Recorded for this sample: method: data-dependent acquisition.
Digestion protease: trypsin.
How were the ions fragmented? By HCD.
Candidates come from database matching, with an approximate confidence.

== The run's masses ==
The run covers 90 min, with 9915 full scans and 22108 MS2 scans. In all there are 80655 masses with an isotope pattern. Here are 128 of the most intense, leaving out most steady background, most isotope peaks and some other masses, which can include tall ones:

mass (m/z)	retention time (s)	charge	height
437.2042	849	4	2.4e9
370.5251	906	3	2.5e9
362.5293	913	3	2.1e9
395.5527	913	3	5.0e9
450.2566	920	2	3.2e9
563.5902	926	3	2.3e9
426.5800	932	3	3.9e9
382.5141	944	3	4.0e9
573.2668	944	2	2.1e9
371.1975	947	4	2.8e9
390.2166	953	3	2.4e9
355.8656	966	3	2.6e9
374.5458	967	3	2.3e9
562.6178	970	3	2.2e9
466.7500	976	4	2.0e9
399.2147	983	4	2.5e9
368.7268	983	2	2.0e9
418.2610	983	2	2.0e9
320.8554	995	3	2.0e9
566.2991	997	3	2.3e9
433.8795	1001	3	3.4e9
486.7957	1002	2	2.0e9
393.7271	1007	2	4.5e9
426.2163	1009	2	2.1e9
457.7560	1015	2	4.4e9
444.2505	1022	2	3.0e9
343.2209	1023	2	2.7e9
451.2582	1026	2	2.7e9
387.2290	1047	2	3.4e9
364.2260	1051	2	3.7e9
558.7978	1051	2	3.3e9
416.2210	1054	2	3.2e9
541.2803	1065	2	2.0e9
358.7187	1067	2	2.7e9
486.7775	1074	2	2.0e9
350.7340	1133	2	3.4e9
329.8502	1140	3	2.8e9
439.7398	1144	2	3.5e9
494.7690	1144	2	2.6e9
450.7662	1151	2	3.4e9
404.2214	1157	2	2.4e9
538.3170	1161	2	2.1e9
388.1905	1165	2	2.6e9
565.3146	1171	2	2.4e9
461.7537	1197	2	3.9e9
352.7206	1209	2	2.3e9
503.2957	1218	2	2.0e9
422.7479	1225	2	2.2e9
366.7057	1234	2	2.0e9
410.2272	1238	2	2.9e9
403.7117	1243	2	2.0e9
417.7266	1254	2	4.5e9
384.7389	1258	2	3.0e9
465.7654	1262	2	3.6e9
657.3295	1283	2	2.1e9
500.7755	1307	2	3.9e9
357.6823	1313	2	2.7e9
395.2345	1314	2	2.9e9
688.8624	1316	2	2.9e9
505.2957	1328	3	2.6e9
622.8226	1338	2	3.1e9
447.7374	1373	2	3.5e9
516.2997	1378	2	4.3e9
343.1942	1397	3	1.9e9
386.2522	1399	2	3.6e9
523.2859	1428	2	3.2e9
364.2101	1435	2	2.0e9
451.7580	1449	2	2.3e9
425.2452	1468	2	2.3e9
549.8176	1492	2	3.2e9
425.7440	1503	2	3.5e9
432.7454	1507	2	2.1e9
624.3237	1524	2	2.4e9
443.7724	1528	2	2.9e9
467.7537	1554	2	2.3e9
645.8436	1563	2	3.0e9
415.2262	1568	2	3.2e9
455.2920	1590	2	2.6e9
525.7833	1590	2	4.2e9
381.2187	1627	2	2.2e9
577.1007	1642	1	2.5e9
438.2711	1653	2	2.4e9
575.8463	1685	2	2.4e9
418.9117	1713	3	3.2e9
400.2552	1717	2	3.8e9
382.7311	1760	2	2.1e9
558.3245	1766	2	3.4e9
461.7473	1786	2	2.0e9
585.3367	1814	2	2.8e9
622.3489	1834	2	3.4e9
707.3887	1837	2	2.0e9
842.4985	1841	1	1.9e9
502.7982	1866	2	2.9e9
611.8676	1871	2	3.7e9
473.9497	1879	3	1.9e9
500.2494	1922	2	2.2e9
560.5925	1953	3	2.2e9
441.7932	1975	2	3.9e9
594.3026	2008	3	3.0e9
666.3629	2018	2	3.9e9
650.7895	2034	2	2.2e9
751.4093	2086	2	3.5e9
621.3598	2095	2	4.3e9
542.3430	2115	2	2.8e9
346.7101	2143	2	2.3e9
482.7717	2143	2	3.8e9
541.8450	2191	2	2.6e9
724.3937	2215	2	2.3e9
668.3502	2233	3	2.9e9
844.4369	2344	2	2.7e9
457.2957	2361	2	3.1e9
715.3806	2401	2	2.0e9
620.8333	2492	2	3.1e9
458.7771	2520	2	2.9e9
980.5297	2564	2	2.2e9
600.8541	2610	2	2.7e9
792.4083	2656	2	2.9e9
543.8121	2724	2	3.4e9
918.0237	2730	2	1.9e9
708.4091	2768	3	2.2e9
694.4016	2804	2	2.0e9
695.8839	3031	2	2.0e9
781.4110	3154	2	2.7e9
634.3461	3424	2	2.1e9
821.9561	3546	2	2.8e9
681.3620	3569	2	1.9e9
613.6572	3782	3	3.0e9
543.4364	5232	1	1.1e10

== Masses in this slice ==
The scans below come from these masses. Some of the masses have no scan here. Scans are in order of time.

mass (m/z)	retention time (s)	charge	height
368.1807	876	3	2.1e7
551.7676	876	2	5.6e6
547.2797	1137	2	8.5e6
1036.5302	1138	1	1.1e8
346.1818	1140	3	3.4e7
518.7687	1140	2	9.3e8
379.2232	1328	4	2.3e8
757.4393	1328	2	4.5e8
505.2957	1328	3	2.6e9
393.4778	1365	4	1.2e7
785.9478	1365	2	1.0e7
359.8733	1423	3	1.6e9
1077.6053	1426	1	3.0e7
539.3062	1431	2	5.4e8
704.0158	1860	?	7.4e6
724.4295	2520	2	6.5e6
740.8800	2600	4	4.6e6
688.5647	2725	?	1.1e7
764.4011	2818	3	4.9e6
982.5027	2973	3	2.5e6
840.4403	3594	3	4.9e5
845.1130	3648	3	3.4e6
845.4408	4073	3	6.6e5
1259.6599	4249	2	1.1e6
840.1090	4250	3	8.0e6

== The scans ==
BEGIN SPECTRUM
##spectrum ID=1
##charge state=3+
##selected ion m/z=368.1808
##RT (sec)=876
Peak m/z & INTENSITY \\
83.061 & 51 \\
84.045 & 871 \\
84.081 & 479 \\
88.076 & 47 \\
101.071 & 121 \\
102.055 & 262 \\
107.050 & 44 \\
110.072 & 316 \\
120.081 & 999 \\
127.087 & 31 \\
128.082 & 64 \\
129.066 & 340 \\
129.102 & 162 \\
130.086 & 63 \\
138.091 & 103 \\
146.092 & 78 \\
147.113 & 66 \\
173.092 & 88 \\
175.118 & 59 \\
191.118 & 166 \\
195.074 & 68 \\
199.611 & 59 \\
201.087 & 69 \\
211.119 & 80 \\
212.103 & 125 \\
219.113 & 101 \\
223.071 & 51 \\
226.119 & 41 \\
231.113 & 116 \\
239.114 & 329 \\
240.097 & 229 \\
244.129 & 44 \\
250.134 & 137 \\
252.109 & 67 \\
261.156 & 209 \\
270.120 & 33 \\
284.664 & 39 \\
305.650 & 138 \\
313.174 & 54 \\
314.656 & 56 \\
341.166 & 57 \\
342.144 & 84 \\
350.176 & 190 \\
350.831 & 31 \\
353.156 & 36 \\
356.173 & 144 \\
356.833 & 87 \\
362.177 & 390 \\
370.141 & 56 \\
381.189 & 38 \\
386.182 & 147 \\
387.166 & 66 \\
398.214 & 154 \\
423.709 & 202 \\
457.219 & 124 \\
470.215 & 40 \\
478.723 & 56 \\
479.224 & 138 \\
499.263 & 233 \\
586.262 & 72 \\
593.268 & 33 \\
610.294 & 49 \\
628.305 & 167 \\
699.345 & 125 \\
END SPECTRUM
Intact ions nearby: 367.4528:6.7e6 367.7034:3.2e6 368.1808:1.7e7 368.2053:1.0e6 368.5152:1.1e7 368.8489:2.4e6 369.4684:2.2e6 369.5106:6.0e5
Sequence: QQFAETHNK (almost certain)
Fragment annotation: 84.045 E-H2O immonium | 84.081 K-NH3 immonium | 101.071 a1 | 102.055 E immonium | 110.072 H immonium | 120.081 F immonium | 129.102 y1-H2O | 130.086 y1-NH3 | 147.113 y1 | 173.092 internal AE-CO | 191.118 internal FA-CO | 199.611 y3²⁺ | 201.087 internal AE | 219.113 internal FA | 239.114 b2-H2O | 240.097 b2-NH3 | 244.129 y2-NH3 | 250.134 y4²⁺ | 252.109 internal HN | 261.156 y2 | 305.650 y5-H2O²⁺ | 314.656 y5²⁺ | 341.166 y6-H2O²⁺ | 350.176 y6²⁺ | 353.156 internal THN | 362.177 precursor-H2O³⁺ | 381.189 y3-NH3 | 386.182 b3-H2O | 387.166 b3-NH3 | 398.214 y3 | 423.709 y7²⁺ | 457.219 b4-H2O | 479.224 y8-NH3²⁺ | 499.263 y4 | 586.262 b5-H2O | 610.294 y5-H2O | 628.305 y5 | 699.345 y6

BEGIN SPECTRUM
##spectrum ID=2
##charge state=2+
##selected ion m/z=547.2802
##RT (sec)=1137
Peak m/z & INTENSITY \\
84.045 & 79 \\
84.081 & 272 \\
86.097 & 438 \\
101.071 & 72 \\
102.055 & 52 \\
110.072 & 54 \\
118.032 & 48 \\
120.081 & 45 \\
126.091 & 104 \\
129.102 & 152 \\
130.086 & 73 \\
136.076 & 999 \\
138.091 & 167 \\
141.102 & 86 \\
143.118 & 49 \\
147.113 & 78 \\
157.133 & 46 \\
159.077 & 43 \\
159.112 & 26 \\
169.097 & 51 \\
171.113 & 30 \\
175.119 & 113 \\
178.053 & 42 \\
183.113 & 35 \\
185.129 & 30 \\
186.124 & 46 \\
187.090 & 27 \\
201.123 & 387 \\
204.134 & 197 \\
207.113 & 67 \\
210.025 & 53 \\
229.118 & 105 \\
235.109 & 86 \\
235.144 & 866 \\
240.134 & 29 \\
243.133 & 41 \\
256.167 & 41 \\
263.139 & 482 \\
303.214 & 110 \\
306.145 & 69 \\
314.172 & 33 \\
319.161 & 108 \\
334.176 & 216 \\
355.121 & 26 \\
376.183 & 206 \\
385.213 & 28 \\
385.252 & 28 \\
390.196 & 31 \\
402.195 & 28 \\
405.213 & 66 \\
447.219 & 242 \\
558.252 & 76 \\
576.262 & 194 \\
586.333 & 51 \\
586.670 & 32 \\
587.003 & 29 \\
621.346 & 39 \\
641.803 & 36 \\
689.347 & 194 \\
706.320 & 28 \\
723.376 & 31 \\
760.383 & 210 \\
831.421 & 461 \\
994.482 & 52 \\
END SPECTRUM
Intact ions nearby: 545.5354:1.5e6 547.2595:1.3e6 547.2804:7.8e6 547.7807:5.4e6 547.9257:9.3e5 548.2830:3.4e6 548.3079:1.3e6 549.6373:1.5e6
Sequence: VYAAIEAGD[+57.0215]K (more likely than not)
Fragment annotation: 84.045 E-H2O immonium | 84.081 K-NH3 immonium | 86.097 L/I immonium | 102.055 E immonium | 129.102 y1-H2O | 130.086 y1-NH3 | 136.076 Y immonium | 147.113 y1 | 157.133 internal AI-CO | 185.129 internal AI | 207.113 internal YA-CO | 235.109 internal YA | 235.144 a2 | 243.133 internal IE | 256.167 internal AAI | 263.139 b2 | 306.145 internal YAA | 314.172 internal AIE | 319.161 y2 | 334.176 b3 | 376.183 y3 | 405.213 b4 | 447.219 y4 | 558.252 y5-H2O | 576.262 y5 | 689.347 y6 | 760.383 y7 | 831.421 y8 | 994.482 y9

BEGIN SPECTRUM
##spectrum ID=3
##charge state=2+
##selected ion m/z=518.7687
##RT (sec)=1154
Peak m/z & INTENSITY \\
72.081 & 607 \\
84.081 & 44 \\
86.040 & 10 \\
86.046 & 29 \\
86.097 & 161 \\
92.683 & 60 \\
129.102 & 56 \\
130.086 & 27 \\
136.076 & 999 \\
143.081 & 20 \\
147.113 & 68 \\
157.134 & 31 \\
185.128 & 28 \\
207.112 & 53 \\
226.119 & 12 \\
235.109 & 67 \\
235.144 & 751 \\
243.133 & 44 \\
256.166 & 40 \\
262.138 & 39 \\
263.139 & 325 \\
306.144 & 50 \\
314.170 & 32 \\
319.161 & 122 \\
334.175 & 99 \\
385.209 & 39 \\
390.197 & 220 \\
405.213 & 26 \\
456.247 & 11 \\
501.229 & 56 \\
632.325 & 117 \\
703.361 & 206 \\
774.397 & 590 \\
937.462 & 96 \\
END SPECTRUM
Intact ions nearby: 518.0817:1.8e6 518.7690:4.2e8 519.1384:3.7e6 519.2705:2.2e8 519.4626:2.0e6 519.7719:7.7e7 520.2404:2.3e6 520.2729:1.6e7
Sequence: VYAAIEAGDK (almost certain)
Fragment annotation: 72.081 V immonium | 84.081 K-NH3 immonium | 86.097 L/I immonium | 129.102 y1-H2O | 130.086 y1-NH3 | 136.076 Y immonium | 143.081 internal AA | 147.113 y1 | 157.134 internal AI-CO | 185.128 internal AI | 207.112 internal YA-CO | 235.109 internal YA | 235.144 a2 | 243.133 internal IE | 256.166 internal AAI | 262.138 y2 | 263.139 b2 | 306.144 internal YAA | 314.170 internal AIE | 319.161 y3 | 334.175 b3 | 385.209 internal AAIE | 390.197 y4 | 405.213 b4 | 501.229 y5-H2O | 632.325 y6 | 703.361 y7 | 774.397 y8 | 937.462 y9

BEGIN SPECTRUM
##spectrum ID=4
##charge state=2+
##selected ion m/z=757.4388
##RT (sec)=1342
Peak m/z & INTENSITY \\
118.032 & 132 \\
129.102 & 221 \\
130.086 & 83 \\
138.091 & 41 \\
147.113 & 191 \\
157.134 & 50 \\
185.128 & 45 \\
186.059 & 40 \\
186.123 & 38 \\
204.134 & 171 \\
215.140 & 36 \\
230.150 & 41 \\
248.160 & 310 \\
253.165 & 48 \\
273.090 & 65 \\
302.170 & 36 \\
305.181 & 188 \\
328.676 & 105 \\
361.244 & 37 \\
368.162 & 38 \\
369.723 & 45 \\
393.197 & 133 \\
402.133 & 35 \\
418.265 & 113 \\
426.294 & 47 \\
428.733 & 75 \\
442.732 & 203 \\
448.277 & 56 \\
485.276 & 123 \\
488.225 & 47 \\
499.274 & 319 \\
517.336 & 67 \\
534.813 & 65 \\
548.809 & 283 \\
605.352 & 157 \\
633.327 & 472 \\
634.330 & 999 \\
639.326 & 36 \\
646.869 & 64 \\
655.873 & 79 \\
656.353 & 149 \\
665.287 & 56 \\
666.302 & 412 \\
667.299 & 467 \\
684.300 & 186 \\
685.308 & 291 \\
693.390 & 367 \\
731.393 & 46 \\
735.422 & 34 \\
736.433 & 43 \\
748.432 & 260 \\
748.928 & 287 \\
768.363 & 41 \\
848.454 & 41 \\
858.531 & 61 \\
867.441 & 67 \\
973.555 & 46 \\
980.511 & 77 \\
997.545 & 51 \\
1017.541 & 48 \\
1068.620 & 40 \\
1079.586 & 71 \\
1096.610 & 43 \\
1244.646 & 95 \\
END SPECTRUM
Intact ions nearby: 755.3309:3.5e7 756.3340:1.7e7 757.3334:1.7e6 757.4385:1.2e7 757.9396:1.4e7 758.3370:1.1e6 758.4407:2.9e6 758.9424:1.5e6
Sequence: IRRDDEVIVLTGK (almost certain)
Fragment annotation: 129.102 y1-H2O | 130.086 y1-NH3 | 147.113 y1 | 186.123 y2-H2O | 204.134 y2 | 253.165 b2-NH3 | 305.181 y3 | 393.197 b6²⁺ | 418.265 y4 | 426.294 b3 | 442.732 b7²⁺ | 499.274 b8²⁺ | 517.336 y5 | 548.809 b9²⁺ | 605.352 b10²⁺ | 639.326 b5-NH3 | 646.869 b11-H2O²⁺ | 655.873 b11²⁺ | 656.353 b5 | 748.432 precursor-H2O²⁺ | 748.928 precursor-NH3²⁺ | 768.363 b6-NH3 | 858.531 y8 | 973.555 y9 | 980.511 b8-NH3 | 997.545 b8 | 1068.620 a9 | 1079.586 b9-NH3 | 1096.610 b9

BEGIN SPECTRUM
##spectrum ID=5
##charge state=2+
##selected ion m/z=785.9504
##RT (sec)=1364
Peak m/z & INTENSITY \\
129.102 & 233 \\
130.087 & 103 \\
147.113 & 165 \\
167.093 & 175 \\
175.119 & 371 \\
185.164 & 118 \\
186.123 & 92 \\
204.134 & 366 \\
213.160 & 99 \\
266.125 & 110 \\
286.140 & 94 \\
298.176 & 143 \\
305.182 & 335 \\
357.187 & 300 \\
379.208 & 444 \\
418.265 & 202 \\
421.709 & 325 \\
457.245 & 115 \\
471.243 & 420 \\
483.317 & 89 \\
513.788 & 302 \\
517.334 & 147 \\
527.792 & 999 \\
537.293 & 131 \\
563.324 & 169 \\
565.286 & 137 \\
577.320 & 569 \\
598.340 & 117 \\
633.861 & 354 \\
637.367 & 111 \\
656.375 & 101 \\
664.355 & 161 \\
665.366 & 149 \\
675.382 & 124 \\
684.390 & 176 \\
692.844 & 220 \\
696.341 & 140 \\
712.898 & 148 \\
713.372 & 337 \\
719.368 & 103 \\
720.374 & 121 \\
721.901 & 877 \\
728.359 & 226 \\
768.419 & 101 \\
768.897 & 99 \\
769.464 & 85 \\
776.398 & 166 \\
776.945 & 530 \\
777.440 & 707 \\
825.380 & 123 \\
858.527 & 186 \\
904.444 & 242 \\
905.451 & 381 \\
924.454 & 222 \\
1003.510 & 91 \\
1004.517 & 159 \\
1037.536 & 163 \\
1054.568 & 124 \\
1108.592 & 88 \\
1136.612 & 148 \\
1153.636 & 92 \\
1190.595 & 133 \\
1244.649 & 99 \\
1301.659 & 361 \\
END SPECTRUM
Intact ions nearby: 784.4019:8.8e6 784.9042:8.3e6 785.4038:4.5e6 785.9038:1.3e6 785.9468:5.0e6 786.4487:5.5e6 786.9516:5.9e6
Sequence: [+57.0215]-IRRDDEVIVLTGK (less likely) or IRRD[+57.0215]DEVIVLTGK (less likely)
Fragment annotation (best match): 129.102 y1-H2O | 130.087 y1-NH3 | 147.113 y1 | 185.164 internal VI-CO | 186.123 y2-H2O | 204.134 y2 | 213.160 internal VI | 305.182 y3 | 418.265 y4 | 421.709 b6²⁺ | 471.243 b7²⁺ | 483.317 b3 | 517.334 y5 | 527.792 b8²⁺ | 577.320 b9²⁺ | 598.340 b4 | 633.861 b10²⁺ | 675.382 b11-H2O²⁺ | 684.390 b11²⁺ | 696.341 b5-NH3 | 712.898 b12²⁺ | 713.372 b5 | 776.945 precursor-H2O²⁺ | 777.440 precursor-NH3²⁺ | 825.380 b6-NH3 | 858.527 y8 | 924.454 b7-NH3 | 1037.536 b8-NH3 | 1054.568 b8 | 1136.612 b9-NH3 | 1153.636 b9

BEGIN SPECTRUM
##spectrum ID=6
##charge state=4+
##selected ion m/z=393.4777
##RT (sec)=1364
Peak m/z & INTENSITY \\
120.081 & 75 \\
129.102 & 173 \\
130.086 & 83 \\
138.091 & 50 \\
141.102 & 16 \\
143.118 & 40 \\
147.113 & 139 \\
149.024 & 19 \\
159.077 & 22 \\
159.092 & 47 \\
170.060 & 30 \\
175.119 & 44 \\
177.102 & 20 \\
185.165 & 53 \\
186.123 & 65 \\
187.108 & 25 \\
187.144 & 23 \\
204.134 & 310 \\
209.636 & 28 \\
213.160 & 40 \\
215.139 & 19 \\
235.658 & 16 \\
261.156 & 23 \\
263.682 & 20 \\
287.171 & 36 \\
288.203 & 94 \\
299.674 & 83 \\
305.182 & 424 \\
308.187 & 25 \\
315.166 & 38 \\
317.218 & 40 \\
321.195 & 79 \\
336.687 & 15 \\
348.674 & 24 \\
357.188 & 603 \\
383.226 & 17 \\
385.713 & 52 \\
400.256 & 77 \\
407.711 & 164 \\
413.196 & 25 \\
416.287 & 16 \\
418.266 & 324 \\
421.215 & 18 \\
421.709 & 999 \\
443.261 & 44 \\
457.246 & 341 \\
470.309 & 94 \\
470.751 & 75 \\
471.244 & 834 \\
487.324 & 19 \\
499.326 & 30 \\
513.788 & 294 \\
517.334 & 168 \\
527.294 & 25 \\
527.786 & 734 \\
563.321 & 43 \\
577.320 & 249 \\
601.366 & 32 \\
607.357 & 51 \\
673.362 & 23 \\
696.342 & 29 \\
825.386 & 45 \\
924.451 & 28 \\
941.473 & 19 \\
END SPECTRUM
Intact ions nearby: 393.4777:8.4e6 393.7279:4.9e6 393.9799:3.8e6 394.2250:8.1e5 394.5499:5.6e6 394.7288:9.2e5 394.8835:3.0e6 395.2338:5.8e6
Sequence: IRRD[+57.0215]DEVIVLTGK (less likely) or [+57.0215]-IRRDDEVIVLTGK (less likely)
Fragment annotation (best match): 129.102 y1-H2O | 130.086 y1-NH3 | 147.113 y1 | 159.077 internal TG | 185.165 internal VI-CO | 186.123 y2-H2O | 187.108 y2-NH3 | 187.144 internal LT-CO | 204.134 y2 | 209.636 y4²⁺ | 213.160 internal VI | 215.139 internal LT | 287.171 y3-H2O | 299.674 b4²⁺ | 305.182 y3 | 348.674 b5-NH3²⁺ | 357.188 b5²⁺ | 400.256 y4-H2O | 413.196 b6-NH3²⁺ | 418.266 y4 | 421.709 b6²⁺ | 471.244 b7²⁺ | 499.326 y5-H2O | 517.334 y5 | 527.786 b8²⁺ | 577.320 b9²⁺ | 696.342 b5-NH3 | 825.386 b6-NH3 | 924.451 b7-NH3 | 941.473 b7

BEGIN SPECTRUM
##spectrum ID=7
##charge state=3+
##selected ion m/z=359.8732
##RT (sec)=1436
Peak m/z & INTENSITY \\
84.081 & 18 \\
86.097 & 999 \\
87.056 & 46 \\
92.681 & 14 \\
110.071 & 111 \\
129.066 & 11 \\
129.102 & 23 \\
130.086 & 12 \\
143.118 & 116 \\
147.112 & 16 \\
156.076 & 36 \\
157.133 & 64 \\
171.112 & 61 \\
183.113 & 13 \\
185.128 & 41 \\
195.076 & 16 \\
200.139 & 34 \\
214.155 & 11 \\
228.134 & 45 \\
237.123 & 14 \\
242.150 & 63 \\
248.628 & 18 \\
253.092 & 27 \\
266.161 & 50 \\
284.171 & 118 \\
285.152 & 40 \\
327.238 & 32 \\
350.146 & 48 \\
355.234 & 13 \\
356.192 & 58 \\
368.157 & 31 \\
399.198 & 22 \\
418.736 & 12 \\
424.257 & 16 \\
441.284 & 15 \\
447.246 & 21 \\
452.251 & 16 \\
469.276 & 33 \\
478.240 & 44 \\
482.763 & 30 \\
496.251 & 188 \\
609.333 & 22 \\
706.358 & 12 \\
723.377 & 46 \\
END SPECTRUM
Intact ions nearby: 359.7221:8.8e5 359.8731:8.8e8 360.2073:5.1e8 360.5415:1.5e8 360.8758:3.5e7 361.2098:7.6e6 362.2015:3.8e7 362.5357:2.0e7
Sequence: IAGINIPDHK (almost certain)
Fragment annotation: 84.081 K-NH3 immonium | 86.097 L/I immonium | 87.056 N immonium | 110.071 H immonium | 129.066 internal AG | 129.102 y1-H2O | 130.086 y1-NH3 | 143.118 internal GI-CO | 147.112 y1 | 157.133 a2 | 171.112 internal GI | 185.128 b2 | 200.139 internal IN-CO | 214.155 a3 | 228.134 internal IN | 242.150 b3 | 248.628 y4²⁺ | 253.092 internal DH | 266.161 y2-H2O | 284.171 y2 | 327.238 a4 | 350.146 internal PDH | 355.234 b4 | 356.192 internal AGIN | 399.198 y3 | 418.736 y7²⁺ | 441.284 a5 | 447.246 y8²⁺ | 452.251 b5-NH3 | 469.276 b5 | 478.240 y4-H2O | 482.763 y9²⁺ | 496.251 y4 | 609.333 y5 | 723.377 y6

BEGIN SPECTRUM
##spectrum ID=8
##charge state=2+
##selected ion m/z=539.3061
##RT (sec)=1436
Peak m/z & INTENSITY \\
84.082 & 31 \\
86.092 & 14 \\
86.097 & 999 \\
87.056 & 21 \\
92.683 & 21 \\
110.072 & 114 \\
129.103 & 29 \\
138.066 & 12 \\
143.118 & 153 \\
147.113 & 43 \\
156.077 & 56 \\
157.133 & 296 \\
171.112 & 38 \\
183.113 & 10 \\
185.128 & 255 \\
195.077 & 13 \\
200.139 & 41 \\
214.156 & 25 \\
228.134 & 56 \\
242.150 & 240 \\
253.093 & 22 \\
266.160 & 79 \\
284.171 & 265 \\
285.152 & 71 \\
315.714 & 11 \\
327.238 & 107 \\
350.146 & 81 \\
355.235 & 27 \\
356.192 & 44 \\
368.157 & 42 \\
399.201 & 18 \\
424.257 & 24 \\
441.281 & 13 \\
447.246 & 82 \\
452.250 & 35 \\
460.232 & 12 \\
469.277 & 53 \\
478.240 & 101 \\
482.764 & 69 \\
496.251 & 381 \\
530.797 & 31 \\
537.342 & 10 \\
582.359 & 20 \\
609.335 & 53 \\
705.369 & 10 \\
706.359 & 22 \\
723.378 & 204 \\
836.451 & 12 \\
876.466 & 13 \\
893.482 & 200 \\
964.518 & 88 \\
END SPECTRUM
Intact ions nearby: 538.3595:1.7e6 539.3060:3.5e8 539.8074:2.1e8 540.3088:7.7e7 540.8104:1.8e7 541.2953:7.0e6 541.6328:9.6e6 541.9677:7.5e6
The same neutral mass as scan 7, at another charge and at about the same time. Recurring here: that scan's y1, y2, y3, y4, y5, y6, y8²⁺ and y9²⁺.
Sequence: IAGINIPDHK (almost certain)
Fragment annotation: 84.082 K-NH3 immonium | 86.097 L/I immonium | 87.056 N immonium | 110.072 H immonium | 129.103 y1-H2O | 143.118 internal GI-CO | 147.113 y1 | 157.133 a2 | 171.112 internal GI | 185.128 b2 | 200.139 internal IN-CO | 214.156 a3 | 228.134 internal IN | 242.150 b3 | 253.093 internal DH | 266.160 y2-H2O | 284.171 y2 | 327.238 a4 | 350.146 internal PDH | 355.235 b4 | 356.192 internal AGIN | 399.201 y3 | 441.281 a5 | 447.246 y8²⁺ | 452.250 b5-NH3 | 469.277 b5 | 478.240 y4-H2O | 482.764 y9²⁺ | 496.251 y4 | 530.797 precursor-NH3²⁺ | 582.359 b6 | 609.335 y5 | 705.369 y6-H2O | 723.378 y6 | 893.482 y8 | 964.518 y9

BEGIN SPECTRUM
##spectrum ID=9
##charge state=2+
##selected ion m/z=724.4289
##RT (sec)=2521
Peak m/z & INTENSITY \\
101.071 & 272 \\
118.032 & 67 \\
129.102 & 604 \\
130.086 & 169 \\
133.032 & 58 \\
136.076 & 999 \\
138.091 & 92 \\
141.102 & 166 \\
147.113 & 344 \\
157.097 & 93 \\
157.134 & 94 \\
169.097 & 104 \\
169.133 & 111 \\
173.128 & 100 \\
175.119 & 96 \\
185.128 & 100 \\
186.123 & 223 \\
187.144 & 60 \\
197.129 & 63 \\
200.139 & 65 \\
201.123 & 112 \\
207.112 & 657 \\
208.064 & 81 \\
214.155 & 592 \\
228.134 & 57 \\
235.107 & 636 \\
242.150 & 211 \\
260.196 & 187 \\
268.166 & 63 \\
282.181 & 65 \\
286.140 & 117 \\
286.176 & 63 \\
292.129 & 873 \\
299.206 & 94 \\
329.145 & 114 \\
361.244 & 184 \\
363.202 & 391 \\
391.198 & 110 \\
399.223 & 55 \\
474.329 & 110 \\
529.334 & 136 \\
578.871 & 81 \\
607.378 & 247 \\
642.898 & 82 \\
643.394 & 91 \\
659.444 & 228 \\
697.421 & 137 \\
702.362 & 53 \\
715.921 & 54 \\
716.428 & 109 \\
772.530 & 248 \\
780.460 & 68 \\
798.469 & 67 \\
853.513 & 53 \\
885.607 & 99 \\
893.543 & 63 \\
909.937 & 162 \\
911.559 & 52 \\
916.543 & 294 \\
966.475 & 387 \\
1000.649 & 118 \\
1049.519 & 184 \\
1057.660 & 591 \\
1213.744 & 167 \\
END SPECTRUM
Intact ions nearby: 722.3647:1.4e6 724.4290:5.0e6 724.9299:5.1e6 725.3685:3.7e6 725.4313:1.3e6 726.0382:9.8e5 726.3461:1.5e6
Sequence: YAGVGDIIK[+57.0215]ITIK (highly likely)
Fragment annotation: 129.102 y1-H2O | 130.086 y1-NH3 | 136.076 Y immonium | 147.113 y1 | 157.097 internal GV | 207.112 a2 | 228.134 internal AGV | 235.107 b2 | 260.196 y2 | 286.140 internal GDI | 292.129 b3 | 299.206 internal IK[+57.0215] | 329.145 internal GVGD | 361.244 y3 | 363.202 a4 | 391.198 b4 | 399.223 internal GDII | 474.329 y4 | 529.334 y9²⁺ | 578.871 y10²⁺ | 607.378 y11²⁺ | 642.898 y12²⁺ | 643.394 y12²⁺ isotope | 659.444 y5 | 715.921 precursor-NH3²⁺ | 772.530 y6 | 885.607 y7 | 1057.660 y9 | 1213.744 y11

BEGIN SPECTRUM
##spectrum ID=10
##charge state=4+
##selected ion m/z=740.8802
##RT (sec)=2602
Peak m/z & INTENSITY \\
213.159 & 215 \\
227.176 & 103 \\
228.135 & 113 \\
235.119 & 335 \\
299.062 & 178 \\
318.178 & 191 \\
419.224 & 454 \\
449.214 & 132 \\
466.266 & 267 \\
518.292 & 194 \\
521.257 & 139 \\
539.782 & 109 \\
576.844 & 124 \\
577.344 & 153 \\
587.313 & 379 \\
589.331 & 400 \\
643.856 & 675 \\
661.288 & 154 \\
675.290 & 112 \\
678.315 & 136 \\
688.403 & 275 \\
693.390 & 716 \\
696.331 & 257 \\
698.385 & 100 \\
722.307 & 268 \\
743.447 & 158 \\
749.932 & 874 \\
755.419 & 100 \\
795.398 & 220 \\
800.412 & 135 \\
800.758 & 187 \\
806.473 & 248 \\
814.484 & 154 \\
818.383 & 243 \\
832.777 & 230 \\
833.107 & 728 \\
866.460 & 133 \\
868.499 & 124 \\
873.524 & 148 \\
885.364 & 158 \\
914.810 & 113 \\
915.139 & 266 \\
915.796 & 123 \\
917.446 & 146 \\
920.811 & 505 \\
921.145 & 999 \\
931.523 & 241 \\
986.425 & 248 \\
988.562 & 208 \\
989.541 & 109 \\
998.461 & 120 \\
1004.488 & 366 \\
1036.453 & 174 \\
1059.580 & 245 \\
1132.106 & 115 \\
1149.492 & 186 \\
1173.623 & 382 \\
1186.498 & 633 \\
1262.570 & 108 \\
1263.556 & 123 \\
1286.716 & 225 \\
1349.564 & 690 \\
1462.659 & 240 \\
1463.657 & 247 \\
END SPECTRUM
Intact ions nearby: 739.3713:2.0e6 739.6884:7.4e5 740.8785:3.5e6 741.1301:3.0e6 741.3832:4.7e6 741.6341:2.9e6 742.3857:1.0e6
Sequence: AEYTPHVDTGDYIIVLNADK[+57.0215]VAVTGNK (about even) or AEYTPHVDTGDYIIVLNAD[+57.0215]KVAVTGNK (less likely)
Fragment annotation (best match): 213.159 internal IV | 227.176 internal II | 228.135 internal LN | 235.119 internal PH | 318.178 y3 | 419.224 y4 | 449.214 internal PHVD | 518.292 y5 | 587.313 y11²⁺ | 589.331 y6 | 643.856 y12²⁺ | 675.290 b12²⁺ | 688.403 y7 | 693.390 y13²⁺ | 749.932 y14²⁺ | 800.412 y22³⁺ | 806.473 y15²⁺ | 832.777 y23³⁺ | 866.460 y24³⁺ | 873.524 y8 | 920.811 y25³⁺ | 921.145 y25³⁺ isotope | 1059.580 y10 | 1173.623 y11 | 1186.498 b11 | 1286.716 y12 | 1349.564 b12 | 1462.659 b13 | 1463.657 b13 isotope

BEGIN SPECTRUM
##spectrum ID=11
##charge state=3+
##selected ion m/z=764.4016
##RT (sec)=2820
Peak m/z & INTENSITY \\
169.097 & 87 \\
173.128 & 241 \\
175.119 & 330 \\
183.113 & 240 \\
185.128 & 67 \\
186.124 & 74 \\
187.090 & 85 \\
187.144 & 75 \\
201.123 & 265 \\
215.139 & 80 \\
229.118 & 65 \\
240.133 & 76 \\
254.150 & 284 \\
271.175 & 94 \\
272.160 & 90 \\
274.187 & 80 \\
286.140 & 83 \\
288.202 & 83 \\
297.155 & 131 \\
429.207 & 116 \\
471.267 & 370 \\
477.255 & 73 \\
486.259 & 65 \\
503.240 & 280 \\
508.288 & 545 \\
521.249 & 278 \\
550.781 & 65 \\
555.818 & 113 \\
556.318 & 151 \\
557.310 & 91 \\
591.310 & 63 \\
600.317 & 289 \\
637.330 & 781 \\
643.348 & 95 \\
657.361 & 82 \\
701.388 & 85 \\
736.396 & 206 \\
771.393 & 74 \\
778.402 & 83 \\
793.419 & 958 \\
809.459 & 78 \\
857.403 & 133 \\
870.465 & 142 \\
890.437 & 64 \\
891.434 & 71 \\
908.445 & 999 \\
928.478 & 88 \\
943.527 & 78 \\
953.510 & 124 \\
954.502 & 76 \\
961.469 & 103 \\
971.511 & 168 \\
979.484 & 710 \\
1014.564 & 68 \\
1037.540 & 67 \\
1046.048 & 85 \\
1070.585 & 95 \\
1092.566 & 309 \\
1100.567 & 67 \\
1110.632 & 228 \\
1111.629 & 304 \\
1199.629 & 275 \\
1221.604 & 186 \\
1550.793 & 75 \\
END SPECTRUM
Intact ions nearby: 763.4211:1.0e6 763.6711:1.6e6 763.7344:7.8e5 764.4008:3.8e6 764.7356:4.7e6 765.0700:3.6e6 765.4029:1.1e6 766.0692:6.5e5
Sequence: VTAVDAK[+57.0215]GATVELADGVEGYLR (about even) or VTAVD[+57.0215]AKGATVELADGVEGYLR (less likely)
Fragment annotation (best match): 173.128 a2 | 175.119 y1 | 183.113 b2-H2O | 185.128 internal LA | 201.123 b2 | 229.118 internal VE | 254.150 b3-H2O | 271.175 y2-NH3 | 272.160 b3 | 286.140 internal AVD | 288.202 y2 | 429.207 internal DAK[+57.0215]G | 477.255 b10-H2O²⁺ | 486.259 b5 | 508.288 y4 | 591.310 b12-H2O²⁺ | 600.317 b12²⁺ | 637.330 y5 | 736.396 y6 | 778.402 b16²⁺ | 793.419 y7 | 870.465 b9 | 890.437 y8-H2O | 891.434 y8-H2O isotope | 908.445 y8 | 953.510 b10-H2O | 961.469 y9-H2O | 971.511 b10 | 979.484 y9 | 1046.048 y20²⁺ | 1070.585 b11 | 1092.566 y10 | 1199.629 b12 | 1221.604 y11

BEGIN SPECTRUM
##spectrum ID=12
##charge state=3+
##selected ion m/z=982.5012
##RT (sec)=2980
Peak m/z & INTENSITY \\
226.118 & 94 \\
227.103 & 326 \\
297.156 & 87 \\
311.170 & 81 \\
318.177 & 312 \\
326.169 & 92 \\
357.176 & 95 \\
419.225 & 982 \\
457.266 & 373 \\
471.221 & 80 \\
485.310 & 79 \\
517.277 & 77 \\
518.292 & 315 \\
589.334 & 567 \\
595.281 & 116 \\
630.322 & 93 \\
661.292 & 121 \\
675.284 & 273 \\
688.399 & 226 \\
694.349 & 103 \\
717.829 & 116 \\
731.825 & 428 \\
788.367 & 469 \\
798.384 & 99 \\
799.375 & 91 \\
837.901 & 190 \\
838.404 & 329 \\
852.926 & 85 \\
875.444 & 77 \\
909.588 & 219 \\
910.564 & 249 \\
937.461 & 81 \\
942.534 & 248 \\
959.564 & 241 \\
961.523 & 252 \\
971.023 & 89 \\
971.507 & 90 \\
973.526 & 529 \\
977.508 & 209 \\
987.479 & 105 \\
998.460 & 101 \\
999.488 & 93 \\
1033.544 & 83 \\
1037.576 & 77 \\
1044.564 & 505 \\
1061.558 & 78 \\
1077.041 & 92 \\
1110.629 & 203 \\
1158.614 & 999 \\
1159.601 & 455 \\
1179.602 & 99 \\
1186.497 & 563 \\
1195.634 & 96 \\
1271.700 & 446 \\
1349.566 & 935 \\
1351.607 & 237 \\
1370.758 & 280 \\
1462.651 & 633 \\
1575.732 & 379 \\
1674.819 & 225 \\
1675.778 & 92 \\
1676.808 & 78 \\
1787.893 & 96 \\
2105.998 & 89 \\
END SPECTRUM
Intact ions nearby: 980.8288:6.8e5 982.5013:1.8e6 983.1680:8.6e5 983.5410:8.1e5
Sequence: AEYTPHVDTGDYIIVLNADK[+42.0106]VAVTGNK (highly likely)
Fragment annotation: 318.177 y3 | 357.176 internal ADK[+42.0106] | 419.225 y4 | 471.221 internal NADK[+42.0106] | 518.292 y5 | 589.334 y6 | 675.284 b12²⁺ | 688.399 y7 | 731.825 b13²⁺ | 788.367 b14²⁺ | 798.384 b7 | 837.901 b15²⁺ | 838.404 b15²⁺ isotope | 973.526 y9 | 1044.564 y10 | 1158.614 y11 | 1186.497 b11 | 1271.700 y12 | 1349.566 b12 | 1370.758 y13 | 1462.651 b13 | 1575.732 b14 | 1674.819 b15 | 1787.893 b16

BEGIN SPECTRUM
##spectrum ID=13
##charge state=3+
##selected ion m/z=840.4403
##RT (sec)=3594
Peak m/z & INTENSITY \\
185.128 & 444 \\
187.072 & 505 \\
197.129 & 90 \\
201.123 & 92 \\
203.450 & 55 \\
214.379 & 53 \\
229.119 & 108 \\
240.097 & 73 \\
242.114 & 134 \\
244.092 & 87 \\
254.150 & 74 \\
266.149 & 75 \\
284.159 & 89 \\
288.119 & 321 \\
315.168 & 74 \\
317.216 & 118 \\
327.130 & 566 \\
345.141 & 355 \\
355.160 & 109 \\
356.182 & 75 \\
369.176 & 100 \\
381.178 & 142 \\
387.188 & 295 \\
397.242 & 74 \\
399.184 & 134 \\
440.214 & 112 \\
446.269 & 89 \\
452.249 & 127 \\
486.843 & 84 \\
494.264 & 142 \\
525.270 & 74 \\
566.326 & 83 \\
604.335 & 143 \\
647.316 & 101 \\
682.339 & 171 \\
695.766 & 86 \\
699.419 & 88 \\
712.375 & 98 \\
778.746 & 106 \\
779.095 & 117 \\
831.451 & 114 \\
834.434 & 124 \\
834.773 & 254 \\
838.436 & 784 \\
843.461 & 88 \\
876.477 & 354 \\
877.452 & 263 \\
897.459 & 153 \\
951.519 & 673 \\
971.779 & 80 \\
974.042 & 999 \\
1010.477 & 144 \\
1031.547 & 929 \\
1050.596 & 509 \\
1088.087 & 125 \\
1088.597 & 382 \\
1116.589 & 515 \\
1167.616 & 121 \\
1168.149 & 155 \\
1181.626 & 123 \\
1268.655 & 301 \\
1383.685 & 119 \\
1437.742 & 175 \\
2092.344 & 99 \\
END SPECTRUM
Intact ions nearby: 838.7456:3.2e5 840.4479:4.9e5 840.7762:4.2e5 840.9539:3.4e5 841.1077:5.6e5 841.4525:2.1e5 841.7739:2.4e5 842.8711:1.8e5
Sequence: unidentified

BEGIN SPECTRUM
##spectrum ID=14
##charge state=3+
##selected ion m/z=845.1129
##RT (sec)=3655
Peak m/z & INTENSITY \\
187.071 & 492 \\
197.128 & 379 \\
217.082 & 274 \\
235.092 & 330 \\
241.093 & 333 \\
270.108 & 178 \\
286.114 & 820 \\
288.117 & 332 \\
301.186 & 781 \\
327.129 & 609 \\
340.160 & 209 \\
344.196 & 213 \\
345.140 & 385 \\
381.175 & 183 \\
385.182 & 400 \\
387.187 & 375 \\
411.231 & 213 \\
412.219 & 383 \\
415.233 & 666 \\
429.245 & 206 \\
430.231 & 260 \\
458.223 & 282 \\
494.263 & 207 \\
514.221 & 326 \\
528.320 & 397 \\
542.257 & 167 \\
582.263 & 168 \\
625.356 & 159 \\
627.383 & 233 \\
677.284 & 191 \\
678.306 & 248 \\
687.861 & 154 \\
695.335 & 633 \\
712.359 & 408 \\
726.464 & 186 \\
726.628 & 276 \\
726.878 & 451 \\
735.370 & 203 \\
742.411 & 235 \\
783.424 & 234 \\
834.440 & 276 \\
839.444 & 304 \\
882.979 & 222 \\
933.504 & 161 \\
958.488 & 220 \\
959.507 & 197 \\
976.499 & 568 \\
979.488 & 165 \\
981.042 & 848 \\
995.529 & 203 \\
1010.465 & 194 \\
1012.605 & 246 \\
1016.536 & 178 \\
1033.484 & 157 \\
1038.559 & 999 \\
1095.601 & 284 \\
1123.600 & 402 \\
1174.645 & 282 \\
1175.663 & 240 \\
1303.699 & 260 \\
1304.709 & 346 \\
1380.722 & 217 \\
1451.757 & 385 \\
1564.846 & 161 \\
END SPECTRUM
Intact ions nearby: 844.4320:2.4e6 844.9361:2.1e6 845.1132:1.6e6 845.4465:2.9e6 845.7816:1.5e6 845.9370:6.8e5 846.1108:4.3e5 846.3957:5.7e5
Sequence: DATGIDPVSLIAFDK[+57.0215]VVMTADAVK (about even) or DATGIDPVSLIAFD[+57.0215]KVVMTADAVK (less likely)
Fragment annotation (best match): 187.071 b2 | 270.108 b3-H2O | 288.117 b3 | 327.129 b4-H2O | 345.140 b4 | 387.187 internal TGID | 430.231 a5 | 458.223 b5 | 735.370 y7 | 834.440 y8 | 839.444 precursor-NH3³⁺ | 882.979 y16²⁺ | 933.504 y9 | 981.042 y18²⁺ | 1038.559 y19²⁺ | 1123.600 y21²⁺ | 1380.722 y12 | 1451.757 y13 | 1564.846 y14

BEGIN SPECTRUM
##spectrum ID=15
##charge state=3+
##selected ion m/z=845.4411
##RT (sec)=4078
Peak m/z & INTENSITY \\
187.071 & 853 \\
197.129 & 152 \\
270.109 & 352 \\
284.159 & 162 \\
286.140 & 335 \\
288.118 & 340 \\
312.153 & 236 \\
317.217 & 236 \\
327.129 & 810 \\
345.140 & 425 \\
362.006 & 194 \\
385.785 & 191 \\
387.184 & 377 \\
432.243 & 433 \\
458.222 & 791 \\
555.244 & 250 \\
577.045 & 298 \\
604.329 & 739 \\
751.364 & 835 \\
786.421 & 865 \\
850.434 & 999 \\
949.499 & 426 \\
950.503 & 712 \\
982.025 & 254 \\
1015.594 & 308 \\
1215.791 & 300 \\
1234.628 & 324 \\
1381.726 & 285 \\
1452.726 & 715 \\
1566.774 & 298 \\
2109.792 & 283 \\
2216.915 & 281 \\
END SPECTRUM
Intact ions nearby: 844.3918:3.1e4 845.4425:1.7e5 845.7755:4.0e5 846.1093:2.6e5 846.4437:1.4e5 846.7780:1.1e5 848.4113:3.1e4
Sequence: DATGIDPVSLIAFDK[+42.0106]VVM[+15.9949]TADAVK (highly likely)
Fragment annotation: 187.071 b2 | 197.129 internal PV | 270.109 b3-H2O | 284.159 internal PVS | 286.140 internal DK[+42.0106] | 288.118 b3 | 312.153 internal DPV | 317.217 y3 | 327.129 b4-H2O | 345.140 b4 | 387.184 internal TGID | 432.243 y4 | 458.222 b5 | 555.244 b6-H2O | 604.329 y6 | 751.364 y7 | 850.434 y8 | 949.499 y9 | 1234.628 y11 | 1452.726 y13

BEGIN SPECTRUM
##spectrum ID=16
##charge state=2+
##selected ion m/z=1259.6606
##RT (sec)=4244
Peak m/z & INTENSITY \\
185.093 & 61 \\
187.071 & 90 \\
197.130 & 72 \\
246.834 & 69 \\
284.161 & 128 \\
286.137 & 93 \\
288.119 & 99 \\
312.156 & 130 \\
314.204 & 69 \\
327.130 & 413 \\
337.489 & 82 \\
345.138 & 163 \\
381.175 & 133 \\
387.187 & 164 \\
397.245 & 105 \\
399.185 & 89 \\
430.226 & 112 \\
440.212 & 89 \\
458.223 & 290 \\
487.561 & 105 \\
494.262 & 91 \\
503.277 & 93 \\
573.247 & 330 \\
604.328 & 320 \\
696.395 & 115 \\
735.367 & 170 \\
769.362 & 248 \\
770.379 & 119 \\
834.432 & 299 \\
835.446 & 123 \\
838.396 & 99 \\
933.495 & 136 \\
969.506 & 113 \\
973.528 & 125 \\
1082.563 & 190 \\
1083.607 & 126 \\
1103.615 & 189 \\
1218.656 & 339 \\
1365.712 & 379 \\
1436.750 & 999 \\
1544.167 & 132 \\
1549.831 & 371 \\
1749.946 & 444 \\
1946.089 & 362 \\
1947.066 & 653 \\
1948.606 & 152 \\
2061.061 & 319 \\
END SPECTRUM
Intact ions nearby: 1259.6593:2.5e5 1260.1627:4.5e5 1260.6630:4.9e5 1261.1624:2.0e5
Compared with scan 15, this peptide measures about 15.99 Da lighter. The peaks in common include that scan's b2, b3, b4, b5 and y6. Shifted by that mass: scan 15's y7 to 735.367, y8 to 834.432, y9 to 933.495, y11 to 1218.656, y13 to 1436.750.
Sequence: DATGIDPVSLIAFDK[+42.0106]VVMTADAVK (highly likely)
Fragment annotation: 187.071 b2 | 197.130 internal PV | 284.161 internal PVS | 286.137 internal DK[+42.0106] | 288.119 b3 | 312.156 internal DPV | 314.204 internal SLI | 327.130 b4-H2O | 345.138 b4 | 387.187 internal TGID | 397.245 internal PVSL | 399.185 internal DPVS | 430.226 a5 | 440.212 b5-H2O | 458.223 b5 | 503.277 y5 | 573.247 b6 | 604.328 y6 | 735.367 y7 | 769.362 b8 | 834.432 y8 | 838.396 b9-H2O | 933.495 y9 | 969.506 b10 | 973.528 y18²⁺ | 1082.563 b11 | 1103.615 y10 | 1218.656 y11 | 1365.712 y12 | 1436.750 y13 | 1549.831 y14 | 1749.946 y16 | 1946.089 y18 | 2061.061 y19

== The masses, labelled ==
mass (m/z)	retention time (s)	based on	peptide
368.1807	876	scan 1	QQFAETHNK
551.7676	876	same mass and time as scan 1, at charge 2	QQFAETHNK
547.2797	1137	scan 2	VYAAIEAGD[+57.0215]K (uncertain)
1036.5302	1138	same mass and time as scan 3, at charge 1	VYAAIEAGDK
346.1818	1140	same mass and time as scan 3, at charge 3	VYAAIEAGDK
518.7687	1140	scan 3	VYAAIEAGDK
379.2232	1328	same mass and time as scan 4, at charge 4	IRRDDEVIVLTGK
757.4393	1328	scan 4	IRRDDEVIVLTGK
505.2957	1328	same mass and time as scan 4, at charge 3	IRRDDEVIVLTGK
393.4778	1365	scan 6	IRRD[+57.0215]DEVIVLTGK (only a guess)
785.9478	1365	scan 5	[+57.0215]-IRRDDEVIVLTGK (only a guess)
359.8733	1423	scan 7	IAGINIPDHK
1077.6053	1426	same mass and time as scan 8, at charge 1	IAGINIPDHK
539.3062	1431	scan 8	IAGINIPDHK
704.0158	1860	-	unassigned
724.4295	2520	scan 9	YAGVGDIIK[+57.0215]ITIK
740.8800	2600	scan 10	AEYTPHVDTGDYIIVLNADK[+57.0215]VAVTGNK (uncertain)
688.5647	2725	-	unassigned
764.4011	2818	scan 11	VTAVDAK[+57.0215]GATVELADGVEGYLR (only a guess)
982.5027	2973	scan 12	AEYTPHVDTGDYIIVLNADK[+42.0106]VAVTGNK
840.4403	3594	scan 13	unassigned
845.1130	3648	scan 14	DATGIDPVSLIAFDK[+57.0215]VVMTADAVK (only a guess)
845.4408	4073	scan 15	DATGIDPVSLIAFDK[+42.0106]VVM[+15.9949]TADAVK
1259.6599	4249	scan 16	DATGIDPVSLIAFDK[+42.0106]VVMTADAVK
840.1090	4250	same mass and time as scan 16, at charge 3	DATGIDPVSLIAFDK[+42.0106]VVMTADAVK